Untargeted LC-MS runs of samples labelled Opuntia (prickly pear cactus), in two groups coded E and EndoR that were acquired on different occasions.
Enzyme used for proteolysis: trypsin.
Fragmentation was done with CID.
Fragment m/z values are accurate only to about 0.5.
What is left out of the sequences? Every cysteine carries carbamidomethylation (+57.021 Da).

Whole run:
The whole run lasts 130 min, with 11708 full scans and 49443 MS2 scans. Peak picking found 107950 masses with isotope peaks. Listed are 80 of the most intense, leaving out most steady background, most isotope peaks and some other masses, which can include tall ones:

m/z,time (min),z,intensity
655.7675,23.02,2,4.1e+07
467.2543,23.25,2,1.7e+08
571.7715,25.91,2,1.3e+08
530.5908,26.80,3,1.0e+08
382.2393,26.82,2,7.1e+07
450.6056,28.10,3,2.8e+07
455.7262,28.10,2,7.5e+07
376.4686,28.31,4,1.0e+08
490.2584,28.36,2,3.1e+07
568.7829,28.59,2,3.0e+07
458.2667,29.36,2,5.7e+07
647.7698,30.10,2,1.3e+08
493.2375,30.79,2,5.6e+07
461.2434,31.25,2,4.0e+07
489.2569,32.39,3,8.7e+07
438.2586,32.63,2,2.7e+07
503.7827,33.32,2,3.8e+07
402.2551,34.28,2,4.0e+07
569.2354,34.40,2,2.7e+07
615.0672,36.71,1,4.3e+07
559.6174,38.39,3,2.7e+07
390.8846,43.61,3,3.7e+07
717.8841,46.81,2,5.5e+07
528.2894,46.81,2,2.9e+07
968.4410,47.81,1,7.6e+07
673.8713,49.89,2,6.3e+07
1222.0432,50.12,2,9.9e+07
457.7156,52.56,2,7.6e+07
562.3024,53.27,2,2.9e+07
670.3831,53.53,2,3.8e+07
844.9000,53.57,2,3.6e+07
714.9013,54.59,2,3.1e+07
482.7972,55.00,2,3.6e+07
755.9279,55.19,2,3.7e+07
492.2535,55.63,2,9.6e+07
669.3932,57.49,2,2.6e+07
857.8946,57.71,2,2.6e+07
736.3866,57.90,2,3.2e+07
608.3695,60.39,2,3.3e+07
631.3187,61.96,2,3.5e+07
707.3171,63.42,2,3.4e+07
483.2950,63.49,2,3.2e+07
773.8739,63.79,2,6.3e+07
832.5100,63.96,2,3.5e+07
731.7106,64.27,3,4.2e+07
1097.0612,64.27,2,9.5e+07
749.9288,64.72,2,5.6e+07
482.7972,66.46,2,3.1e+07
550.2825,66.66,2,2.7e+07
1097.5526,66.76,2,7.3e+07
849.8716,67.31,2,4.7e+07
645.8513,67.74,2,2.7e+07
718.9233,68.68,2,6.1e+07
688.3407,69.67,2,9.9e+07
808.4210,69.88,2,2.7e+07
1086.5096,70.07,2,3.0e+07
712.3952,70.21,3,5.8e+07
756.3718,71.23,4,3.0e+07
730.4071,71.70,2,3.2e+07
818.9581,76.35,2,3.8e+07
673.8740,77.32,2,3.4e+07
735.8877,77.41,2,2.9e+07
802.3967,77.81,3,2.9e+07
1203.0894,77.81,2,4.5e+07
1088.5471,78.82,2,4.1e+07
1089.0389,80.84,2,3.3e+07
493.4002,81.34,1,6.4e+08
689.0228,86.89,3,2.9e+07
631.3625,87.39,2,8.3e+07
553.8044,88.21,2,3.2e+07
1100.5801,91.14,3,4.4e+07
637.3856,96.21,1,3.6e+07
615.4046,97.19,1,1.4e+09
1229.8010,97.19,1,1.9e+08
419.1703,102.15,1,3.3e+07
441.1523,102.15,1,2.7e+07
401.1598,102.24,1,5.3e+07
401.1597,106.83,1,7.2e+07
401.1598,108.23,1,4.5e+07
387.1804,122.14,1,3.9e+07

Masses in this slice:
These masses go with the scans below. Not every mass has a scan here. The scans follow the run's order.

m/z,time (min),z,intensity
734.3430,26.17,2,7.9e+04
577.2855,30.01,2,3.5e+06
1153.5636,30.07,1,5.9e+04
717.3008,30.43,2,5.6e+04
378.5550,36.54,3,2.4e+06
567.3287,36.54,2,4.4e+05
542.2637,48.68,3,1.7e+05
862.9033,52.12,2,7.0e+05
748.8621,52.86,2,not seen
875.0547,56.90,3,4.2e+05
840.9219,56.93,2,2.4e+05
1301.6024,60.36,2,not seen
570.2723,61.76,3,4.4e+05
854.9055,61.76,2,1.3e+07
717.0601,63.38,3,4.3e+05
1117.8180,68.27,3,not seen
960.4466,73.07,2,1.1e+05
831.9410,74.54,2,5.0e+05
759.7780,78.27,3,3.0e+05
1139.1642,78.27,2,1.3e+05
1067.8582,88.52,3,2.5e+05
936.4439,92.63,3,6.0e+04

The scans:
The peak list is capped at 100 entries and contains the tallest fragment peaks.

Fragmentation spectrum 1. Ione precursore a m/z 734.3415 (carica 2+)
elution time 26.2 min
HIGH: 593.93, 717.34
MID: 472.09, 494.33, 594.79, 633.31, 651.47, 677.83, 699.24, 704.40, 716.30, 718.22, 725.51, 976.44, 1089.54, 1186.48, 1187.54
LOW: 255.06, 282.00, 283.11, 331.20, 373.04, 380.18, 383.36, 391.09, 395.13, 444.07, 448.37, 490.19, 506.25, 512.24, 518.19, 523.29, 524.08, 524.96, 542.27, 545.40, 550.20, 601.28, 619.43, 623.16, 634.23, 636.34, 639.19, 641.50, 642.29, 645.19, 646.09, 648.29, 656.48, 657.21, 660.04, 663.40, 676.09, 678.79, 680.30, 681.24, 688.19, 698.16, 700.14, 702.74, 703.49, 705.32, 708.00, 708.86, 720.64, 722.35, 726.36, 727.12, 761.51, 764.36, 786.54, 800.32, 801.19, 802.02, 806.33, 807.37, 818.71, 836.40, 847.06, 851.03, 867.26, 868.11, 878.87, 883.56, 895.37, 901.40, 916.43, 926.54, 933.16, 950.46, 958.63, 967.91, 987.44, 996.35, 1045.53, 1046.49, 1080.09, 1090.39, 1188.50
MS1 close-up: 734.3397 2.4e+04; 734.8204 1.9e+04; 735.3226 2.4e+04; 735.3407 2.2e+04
ID: ALASEEYADQQSR
Chance of being right: 0.90
Annotation:
b5	472.09
y4	518.19
b6	601.28
y5	633.31
y12^2	699.24
y6	704.40
y6 13C	705.32
precursor-18^2	725.51
b7	764.36
y7	867.26
y8	996.35

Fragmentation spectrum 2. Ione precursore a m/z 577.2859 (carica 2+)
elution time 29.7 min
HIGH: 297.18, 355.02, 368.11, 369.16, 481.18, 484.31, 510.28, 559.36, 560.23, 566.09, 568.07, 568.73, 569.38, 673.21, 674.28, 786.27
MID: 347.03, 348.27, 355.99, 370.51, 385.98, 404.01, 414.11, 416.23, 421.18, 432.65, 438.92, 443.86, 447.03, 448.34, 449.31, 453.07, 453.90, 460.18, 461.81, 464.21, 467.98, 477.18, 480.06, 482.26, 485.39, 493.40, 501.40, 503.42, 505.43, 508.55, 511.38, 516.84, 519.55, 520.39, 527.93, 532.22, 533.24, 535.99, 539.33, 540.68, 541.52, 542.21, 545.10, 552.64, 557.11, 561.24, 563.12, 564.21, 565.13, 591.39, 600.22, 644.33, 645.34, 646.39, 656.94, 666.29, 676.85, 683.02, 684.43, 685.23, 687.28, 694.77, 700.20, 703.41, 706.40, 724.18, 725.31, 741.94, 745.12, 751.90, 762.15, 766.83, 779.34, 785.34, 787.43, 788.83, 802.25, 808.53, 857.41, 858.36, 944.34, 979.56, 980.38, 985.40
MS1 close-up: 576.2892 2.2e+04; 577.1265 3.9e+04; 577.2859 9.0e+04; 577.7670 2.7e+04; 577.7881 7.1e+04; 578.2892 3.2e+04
ID: PAQALYYGDR
Chance of being right: 0.99
Annotation:
b3	297.18
y3	347.03
b4	368.11
b5-17	464.21
b5	481.18
b5 13C	482.26
y8^2	493.40
y4	510.28
y4 13C	511.38
precursor-18^2	568.07
b6	644.33
b6 13C	645.34
y5	673.21
y5 13C	674.28
y6	786.27
y6 13C	787.43
y7	857.41
y8	985.40

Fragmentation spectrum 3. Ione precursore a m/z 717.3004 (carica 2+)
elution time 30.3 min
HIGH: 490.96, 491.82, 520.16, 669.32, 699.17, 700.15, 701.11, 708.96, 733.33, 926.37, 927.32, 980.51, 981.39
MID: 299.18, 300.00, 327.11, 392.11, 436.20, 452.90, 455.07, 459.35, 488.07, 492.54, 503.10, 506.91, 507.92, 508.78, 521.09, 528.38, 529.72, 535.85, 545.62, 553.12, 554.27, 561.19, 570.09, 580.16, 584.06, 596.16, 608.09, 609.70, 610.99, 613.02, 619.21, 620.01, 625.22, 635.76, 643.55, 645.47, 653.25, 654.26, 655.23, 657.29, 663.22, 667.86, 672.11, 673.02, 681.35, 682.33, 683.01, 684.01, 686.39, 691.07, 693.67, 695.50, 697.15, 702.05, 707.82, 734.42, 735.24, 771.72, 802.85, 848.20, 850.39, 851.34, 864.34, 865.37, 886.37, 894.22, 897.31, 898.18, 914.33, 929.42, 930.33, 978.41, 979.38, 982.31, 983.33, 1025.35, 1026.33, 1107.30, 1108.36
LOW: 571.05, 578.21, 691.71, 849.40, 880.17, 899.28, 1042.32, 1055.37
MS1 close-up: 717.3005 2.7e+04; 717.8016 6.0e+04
ID: YYENMNVQCGR
Chance of being right: 0.99
Annotation:
a2	299.18
b2	327.11
y3	392.11
y4	520.16
y4 13C	521.09
b4-17	553.12
b4	570.09
y5	619.21
y5 13C	620.01
y10^2	635.76
y6	733.33
y6 13C	734.42
y7	864.34
y7 13C	865.37
b7-17	897.31
b7	914.33
y8	978.41
b8-17	1025.35
b8	1042.32
y9	1107.30
y9 13C	1108.36

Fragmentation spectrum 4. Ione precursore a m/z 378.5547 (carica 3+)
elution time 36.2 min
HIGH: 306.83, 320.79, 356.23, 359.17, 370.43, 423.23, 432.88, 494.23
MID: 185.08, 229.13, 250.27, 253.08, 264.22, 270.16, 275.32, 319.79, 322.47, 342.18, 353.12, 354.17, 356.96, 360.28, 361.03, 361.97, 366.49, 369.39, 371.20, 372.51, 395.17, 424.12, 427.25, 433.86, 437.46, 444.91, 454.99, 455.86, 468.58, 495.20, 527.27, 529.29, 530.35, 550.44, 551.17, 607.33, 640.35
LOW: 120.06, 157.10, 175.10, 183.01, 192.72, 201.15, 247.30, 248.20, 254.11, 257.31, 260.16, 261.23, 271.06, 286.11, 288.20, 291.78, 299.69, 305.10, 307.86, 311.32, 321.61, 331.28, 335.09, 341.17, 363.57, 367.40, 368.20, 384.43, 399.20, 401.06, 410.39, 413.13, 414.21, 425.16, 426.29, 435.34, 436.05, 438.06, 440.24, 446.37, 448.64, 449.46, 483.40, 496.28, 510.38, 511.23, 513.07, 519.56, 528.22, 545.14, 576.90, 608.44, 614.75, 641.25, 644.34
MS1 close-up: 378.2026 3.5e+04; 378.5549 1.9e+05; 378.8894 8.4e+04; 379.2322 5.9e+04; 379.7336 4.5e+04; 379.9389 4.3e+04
ID: LRPCLAYLK
Chance of being right: 0.99
Annotation:
b2-17	253.08
y2	260.16
b4^2	264.22
b2	270.16
b5^2	320.79
b6^2	356.23
y3	423.23
y3 13C	424.12
y7^2	432.88
y4 or b8^2	494.23
b4	527.27
b4 13C	528.22
y5	607.33
y5 13C	608.44
b5	640.35
b5 13C	641.25

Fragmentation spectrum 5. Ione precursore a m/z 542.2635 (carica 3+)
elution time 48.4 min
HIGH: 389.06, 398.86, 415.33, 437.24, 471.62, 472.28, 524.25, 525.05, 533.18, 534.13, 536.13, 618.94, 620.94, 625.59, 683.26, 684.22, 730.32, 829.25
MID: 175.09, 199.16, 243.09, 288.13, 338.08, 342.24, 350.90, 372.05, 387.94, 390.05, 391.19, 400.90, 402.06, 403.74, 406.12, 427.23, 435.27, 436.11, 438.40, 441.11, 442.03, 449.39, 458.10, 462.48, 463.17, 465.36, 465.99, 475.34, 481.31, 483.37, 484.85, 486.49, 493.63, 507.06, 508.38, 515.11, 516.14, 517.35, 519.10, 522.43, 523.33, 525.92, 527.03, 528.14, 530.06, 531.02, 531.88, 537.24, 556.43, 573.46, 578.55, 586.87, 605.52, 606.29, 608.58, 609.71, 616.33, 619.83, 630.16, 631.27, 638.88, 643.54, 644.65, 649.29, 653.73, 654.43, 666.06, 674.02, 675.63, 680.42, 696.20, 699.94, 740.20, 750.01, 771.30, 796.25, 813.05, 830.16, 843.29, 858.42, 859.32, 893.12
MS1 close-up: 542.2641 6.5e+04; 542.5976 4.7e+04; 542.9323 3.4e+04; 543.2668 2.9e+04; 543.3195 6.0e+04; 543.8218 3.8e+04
ID: HYSSGPAELFFNQK
Chance of being right: 0.99
Annotation:
b7^2	350.90
b3	387.94
y3	389.06
b8^2	415.33
b9^2	471.62
y4	536.13
y4 13C	537.24
b11^2	618.94
b12^2	675.63
y5	683.26
y5 13C	684.22
y6	796.25
b8	829.25
b8 13C	830.16

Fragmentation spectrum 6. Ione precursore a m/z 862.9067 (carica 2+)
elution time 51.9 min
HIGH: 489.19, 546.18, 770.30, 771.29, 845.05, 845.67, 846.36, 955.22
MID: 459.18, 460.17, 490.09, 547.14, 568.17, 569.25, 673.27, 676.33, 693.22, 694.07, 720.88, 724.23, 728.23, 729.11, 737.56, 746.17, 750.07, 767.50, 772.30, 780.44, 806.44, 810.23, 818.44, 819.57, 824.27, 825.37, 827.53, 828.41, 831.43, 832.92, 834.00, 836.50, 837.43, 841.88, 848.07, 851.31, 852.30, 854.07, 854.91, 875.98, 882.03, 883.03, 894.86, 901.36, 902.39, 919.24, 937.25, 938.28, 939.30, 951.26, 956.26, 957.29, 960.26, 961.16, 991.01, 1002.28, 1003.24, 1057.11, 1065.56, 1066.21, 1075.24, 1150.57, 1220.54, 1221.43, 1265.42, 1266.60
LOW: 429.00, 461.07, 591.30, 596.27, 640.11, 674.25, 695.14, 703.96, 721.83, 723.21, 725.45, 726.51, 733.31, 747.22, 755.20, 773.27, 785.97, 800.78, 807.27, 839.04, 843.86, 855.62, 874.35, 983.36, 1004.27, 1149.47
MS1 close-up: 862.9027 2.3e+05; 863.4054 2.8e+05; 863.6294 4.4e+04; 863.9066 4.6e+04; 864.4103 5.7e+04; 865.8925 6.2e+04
ID: LFEDAM(ox)TMPGGVGEVR
Chance of being right: 0.99
Annotation:
y4	460.17
y4 13C	461.07
y7	673.27
y7 13C	674.25
b6	723.21
y8	770.30
y8 13C	771.29
y15^2 or b7-18	806.44
b7	824.27
precursor-18^2	854.07
y9	901.36
y9 13C	902.39
b8-18	937.25
b8-18 13C	938.28
b8	955.22
b8 13C	956.26
y10	1002.28
y10 13C	1003.24
y11	1149.47
y12	1220.54
b12	1265.42

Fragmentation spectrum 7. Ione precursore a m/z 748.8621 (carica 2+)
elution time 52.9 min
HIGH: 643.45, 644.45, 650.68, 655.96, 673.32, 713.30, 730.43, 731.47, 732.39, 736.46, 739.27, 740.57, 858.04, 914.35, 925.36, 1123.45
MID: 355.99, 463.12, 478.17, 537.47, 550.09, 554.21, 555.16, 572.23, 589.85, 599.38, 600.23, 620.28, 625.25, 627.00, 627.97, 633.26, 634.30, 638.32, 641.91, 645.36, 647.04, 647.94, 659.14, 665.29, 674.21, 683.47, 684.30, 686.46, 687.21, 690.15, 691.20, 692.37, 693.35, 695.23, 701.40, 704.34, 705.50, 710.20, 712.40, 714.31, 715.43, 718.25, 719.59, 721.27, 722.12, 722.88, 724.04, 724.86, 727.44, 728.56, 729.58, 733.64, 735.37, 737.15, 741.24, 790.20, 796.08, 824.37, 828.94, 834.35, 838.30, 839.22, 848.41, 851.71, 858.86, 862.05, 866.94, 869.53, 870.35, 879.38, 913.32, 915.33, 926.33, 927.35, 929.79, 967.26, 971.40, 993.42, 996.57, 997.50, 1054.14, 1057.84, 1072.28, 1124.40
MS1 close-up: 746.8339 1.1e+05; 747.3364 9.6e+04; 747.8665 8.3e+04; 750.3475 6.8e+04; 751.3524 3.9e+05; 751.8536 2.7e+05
ID: SVASNLSFDLQCR
Chance of being right: 0.70
Annotation:
y3	463.12
b6-18	554.21
b6-17	555.16
b6	572.23
b7	659.14
y5	691.20
precursor-17^2	740.57
y6	838.30
y6 13C	839.22
y7	925.36
y7 13C	926.33

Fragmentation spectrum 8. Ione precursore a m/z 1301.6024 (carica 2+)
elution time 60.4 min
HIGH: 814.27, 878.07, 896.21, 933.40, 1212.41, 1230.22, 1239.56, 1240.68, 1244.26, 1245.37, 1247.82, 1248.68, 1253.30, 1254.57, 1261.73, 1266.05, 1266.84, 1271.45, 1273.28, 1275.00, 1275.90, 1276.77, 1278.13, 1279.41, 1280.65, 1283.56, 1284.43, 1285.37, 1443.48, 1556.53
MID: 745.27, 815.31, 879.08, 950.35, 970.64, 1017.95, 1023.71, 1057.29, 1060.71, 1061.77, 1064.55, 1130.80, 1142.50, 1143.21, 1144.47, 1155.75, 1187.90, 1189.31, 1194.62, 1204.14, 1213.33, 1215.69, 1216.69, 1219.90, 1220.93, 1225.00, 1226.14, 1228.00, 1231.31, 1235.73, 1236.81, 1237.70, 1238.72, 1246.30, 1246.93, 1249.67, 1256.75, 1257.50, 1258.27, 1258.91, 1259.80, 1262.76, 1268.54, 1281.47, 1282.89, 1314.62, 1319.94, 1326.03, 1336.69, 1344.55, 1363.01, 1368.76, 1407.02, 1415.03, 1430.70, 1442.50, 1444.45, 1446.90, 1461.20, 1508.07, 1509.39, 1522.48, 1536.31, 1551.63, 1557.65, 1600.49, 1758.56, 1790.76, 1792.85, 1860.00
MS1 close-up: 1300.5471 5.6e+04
ID: DNLTLWTSDLPDEGDDAPKGDGAAK picked at isotope +1
Chance of being right: 0.25
Runners-up: RSGGCATPRDPQGWPTGAM(ox)ATGAGAR, 0.05
More than one peptide fits the precursor and some of the fragments.
Annotation for the leading candidate:
y9	814.27
b10-17	1142.50
y13	1230.22
y13 13C	1231.31
b11-18	1238.72
b11-17	1239.56
b11-17 13C	1240.68
b11	1256.75
y15	1442.50

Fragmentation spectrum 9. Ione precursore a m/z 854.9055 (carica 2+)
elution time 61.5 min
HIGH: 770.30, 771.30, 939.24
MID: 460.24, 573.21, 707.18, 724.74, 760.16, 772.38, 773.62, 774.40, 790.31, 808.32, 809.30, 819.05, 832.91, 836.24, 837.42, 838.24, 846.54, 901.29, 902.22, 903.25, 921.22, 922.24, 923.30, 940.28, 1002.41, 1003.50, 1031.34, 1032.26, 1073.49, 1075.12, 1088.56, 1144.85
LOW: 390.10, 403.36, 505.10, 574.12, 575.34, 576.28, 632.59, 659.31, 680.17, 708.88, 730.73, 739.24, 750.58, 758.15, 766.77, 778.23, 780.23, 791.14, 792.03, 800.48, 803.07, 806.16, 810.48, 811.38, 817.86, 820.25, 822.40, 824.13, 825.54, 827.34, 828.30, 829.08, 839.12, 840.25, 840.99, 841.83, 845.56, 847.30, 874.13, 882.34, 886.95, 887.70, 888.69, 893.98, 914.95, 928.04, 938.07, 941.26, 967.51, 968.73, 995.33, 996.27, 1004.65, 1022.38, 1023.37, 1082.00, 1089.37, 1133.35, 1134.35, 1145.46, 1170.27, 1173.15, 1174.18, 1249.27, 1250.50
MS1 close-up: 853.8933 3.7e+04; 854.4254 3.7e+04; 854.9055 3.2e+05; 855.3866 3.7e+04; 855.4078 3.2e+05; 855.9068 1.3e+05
Against scan 6, this peptide measures about 16.00 Da lighter. The peaks in common include scan 6's y4, y8, y9 and y10. Shifted by that mass: that scan's b6 to 707.18, b7 to 808.32, b8 to 939.24.
ID: LFEDAMTMPGGVGEVR
Chance of being right: 0.99
Annotation:
b3	390.10
y4	460.24
b4	505.10
b5	576.28
b6	707.18
y8	770.30
y8 13C	771.30
a7	780.23
b7-18	790.31
b7-18 13C	791.14
b7	808.32
b7 13C	809.30
y9	901.29
b8-18	921.22
b8-18 13C	922.24
b8	939.24
b8 13C	940.28
y10	1002.41
y10 13C	1003.50

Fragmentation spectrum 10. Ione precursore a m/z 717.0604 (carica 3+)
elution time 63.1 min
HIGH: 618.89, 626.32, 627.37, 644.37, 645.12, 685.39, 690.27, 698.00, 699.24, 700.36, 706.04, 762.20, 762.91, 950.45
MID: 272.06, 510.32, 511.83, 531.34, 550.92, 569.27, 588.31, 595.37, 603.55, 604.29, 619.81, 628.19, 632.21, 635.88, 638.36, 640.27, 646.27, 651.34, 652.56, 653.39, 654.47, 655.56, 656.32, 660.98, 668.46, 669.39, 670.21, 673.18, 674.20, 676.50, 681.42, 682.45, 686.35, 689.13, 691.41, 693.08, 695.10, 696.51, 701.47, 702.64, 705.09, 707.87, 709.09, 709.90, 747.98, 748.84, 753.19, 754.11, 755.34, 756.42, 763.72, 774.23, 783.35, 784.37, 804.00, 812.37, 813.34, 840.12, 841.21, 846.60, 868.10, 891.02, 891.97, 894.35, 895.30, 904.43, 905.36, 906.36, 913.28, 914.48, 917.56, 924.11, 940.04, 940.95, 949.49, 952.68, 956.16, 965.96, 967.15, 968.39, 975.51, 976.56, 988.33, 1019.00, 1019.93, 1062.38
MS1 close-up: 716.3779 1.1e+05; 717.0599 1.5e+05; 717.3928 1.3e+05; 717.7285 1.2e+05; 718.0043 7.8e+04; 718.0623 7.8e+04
ID: FAPPKVPGIDDVTGEPLIQR
Chance of being right: 0.99
Annotation:
b10^2	511.83
b11^2	569.27
b12^2	618.89
y5	626.32
b6	640.27
y18^3	644.37
y19^3	668.46
b13^2 or y12-18^2	669.39
b14^2 or y13-18^2	698.00
y6 or y14^2	755.34
b15^2	762.20
y7	812.37
y17^2	917.56
b18^2	924.11

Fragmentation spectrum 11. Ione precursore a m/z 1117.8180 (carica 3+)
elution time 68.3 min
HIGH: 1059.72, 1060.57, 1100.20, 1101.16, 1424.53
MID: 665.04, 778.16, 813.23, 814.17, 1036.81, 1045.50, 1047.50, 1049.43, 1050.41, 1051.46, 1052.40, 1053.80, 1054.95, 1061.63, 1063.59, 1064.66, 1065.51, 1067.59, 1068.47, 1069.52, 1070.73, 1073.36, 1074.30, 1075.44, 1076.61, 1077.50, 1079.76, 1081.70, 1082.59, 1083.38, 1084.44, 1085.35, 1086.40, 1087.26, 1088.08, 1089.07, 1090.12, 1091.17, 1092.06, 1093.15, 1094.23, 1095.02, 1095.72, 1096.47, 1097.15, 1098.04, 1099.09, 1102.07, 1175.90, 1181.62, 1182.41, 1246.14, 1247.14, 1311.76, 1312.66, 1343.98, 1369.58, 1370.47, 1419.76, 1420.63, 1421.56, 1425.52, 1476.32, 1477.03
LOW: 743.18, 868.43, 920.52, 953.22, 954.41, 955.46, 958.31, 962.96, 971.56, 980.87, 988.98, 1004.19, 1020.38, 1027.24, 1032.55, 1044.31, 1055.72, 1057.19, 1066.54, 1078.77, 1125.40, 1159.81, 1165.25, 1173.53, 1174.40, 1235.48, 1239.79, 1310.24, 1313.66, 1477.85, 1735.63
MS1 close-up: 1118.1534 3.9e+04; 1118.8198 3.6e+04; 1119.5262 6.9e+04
ID: SSPQLTDMELDECEETTLHDVNIEEEMR picked at isotope +1
Chance of being right: 0.60
Annotation:
y7	920.52
y26^3	1059.72
y17^2	1067.59
b19-18^2	1100.20
y19^2	1181.62
y20^2	1246.14
y21^2	1311.76
y23^2	1419.76
y24^2	1476.32

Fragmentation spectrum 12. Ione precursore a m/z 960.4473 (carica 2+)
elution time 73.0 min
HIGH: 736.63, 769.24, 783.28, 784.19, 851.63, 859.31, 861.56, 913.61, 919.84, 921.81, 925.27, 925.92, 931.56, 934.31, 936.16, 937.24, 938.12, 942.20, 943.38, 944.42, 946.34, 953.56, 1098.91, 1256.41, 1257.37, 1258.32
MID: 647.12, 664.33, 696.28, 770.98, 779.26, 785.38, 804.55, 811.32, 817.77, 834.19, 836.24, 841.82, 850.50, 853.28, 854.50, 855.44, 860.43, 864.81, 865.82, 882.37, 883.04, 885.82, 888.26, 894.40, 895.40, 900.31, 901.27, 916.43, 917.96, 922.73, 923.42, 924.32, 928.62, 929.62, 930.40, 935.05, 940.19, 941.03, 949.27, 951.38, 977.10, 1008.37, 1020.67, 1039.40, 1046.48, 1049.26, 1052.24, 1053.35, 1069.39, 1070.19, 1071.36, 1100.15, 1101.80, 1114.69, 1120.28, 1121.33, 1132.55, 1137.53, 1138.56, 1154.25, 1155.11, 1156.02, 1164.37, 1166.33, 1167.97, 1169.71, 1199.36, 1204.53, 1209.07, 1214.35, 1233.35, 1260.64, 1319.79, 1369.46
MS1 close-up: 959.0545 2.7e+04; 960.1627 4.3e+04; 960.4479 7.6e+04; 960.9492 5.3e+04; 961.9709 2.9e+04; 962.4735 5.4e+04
ID: YSNWIGFVAVSSDEMSK
Chance of being right: 0.99
Annotation:
b5	664.33
y6	696.28
y7	783.28
y7 13C	784.19
y8	882.37
precursor-18^2	951.38
y9	953.56
b10	1137.53
y12	1256.41
y12 13C	1257.37

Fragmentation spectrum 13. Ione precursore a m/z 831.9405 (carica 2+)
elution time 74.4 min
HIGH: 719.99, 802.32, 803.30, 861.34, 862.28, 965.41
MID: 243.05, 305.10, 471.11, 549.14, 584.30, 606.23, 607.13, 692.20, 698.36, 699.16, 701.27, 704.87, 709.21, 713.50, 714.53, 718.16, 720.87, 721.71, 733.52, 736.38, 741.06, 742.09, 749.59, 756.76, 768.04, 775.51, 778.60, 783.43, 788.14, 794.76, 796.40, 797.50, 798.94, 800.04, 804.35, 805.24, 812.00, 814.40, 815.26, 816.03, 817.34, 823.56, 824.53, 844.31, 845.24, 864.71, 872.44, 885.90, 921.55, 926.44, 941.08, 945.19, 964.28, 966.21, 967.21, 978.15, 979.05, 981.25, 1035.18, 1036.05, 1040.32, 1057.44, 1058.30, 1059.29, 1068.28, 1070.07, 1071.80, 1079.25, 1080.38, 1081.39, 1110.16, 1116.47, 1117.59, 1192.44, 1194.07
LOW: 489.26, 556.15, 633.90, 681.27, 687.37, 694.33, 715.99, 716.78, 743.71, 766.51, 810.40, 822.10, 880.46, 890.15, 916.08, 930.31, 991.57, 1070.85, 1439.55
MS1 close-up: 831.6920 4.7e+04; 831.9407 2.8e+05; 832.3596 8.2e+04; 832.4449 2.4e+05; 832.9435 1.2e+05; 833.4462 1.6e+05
ID: DILEINYPVGPFGTK
Chance of being right: 0.99
Annotation:
y3	305.10
b4	471.11
y5	549.14
b5	584.30
y6	606.23
b6-17	681.27
y7-18	687.37
b6	698.36
b6 13C	699.16
y8	802.32
b7-17	844.31
b7-17 13C	845.24
b7	861.34
y9	965.41
y9 13C	966.21
b9	1057.44
y11	1192.44

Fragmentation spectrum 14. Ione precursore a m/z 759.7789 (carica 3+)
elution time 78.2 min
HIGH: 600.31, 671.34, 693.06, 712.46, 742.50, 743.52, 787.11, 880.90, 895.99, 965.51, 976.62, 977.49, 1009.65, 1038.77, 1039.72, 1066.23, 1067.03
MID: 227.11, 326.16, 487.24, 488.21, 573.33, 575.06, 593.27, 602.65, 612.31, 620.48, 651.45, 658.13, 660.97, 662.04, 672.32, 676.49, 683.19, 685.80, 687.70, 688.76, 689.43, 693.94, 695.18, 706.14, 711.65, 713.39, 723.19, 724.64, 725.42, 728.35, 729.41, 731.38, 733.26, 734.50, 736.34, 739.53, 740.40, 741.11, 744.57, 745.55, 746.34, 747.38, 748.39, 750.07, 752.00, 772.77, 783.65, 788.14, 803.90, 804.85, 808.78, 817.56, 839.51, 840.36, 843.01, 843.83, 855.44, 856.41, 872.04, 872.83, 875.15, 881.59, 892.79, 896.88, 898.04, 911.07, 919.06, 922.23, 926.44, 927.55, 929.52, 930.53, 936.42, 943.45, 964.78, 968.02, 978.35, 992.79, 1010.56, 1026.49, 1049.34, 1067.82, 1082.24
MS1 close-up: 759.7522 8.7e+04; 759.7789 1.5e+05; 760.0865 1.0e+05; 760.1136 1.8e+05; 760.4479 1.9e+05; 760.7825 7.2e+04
ID: ILVPAVTDQTQGQALAALQVLK
Chance of being right: 0.99
Annotation:
b2	227.11
b3	326.16
y4	487.24
b6	593.27
y5	600.31
b12^2	612.31
y12^2	620.48
y6	671.34
y6 13C	672.32
b13^2	676.49
y7	742.50
y7 13C	743.52
b16^2	803.90
b17^2	839.51
y16^2	843.01
y8	855.44
b18^2	895.99
y9	926.44
y19^2	976.62
b20^2	1009.65
b21^2	1066.23

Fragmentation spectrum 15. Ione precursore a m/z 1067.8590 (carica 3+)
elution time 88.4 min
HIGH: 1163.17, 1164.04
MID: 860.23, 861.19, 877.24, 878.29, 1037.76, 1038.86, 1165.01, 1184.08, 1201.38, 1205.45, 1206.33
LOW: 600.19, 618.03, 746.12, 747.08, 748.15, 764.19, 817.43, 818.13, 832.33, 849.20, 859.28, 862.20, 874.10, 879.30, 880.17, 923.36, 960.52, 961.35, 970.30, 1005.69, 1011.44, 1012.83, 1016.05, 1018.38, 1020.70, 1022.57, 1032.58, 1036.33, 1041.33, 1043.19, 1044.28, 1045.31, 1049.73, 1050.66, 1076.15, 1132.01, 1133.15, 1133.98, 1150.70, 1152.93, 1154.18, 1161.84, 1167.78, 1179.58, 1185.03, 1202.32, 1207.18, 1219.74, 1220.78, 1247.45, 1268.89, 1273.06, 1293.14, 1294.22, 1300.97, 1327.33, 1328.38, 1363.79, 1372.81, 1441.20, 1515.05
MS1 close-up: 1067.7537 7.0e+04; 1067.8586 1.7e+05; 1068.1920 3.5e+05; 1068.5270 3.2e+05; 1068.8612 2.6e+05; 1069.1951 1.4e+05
ID: EMNEIFIPPSPVTLPDDQETWNVQVFR
Chance of being right: 0.90
Annotation:
b6	764.19
y13^2	817.43
b7-17	860.23
b7-17 13C	861.19
y14^2	874.10
b7	877.24
b7 13C	878.29
y17^2	1022.57
y20^2	1163.17
y21^2	1219.74

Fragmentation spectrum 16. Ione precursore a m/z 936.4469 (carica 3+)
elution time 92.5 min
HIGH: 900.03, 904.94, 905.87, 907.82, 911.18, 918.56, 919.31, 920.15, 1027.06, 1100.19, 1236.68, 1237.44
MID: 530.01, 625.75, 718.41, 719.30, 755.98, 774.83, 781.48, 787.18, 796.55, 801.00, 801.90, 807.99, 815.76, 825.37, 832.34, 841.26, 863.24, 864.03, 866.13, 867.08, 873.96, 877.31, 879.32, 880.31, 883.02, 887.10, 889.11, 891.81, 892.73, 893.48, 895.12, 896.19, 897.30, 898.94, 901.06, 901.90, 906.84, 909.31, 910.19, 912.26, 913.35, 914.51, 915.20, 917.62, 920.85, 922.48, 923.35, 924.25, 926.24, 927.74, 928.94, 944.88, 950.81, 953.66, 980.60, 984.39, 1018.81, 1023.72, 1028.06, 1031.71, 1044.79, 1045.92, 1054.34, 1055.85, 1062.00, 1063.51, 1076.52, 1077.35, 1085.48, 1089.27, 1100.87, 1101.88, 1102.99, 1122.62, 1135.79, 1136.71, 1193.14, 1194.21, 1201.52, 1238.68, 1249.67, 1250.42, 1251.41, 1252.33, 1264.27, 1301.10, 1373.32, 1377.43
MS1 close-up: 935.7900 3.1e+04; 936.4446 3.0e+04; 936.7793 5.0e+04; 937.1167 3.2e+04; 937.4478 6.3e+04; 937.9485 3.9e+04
ID: DGYSDAFFQDLLGKPVDQLWSDYK
Chance of being right: 0.99
Annotation:
y12^2	718.41
y13^2	774.83
y15^2	889.11
y8	1054.34
b19^2	1055.85
y18^2	1100.19
y19^2	1135.79
y20^2	1193.14
y21^2	1236.68
b22^2	1249.67

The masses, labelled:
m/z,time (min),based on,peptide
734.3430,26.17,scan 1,ALASEEYADQQSR
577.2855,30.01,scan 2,PAQALYYGDR
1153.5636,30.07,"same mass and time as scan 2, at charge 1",PAQALYYGDR
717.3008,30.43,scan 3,YYENMNVQCGR
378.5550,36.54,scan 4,LRPCLAYLK
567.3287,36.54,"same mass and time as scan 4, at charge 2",LRPCLAYLK
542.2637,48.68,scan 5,HYSSGPAELFFNQK
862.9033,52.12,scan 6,LFEDAM(ox)TMPGGVGEVR
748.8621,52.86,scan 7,SVASNLSFDLQCR (uncertain)
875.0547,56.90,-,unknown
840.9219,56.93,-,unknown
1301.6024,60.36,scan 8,DNLTLWTSDLPDEGDDAPKGDGAAK picked at isotope +1 (only a guess)
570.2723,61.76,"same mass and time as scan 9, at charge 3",LFEDAMTMPGGVGEVR
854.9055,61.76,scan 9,LFEDAMTMPGGVGEVR
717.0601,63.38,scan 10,FAPPKVPGIDDVTGEPLIQR
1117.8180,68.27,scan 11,SSPQLTDMELDECEETTLHDVNIEEEMR picked at isotope +1 (uncertain)
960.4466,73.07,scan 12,YSNWIGFVAVSSDEMSK
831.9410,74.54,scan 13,DILEINYPVGPFGTK
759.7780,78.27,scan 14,ILVPAVTDQTQGQALAALQVLK
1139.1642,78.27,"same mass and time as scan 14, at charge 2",ILVPAVTDQTQGQALAALQVLK
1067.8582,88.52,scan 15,EMNEIFIPPSPVTLPDDQETWNVQVFR
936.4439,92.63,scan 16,DGYSDAFFQDLLGKPVDQLWSDYK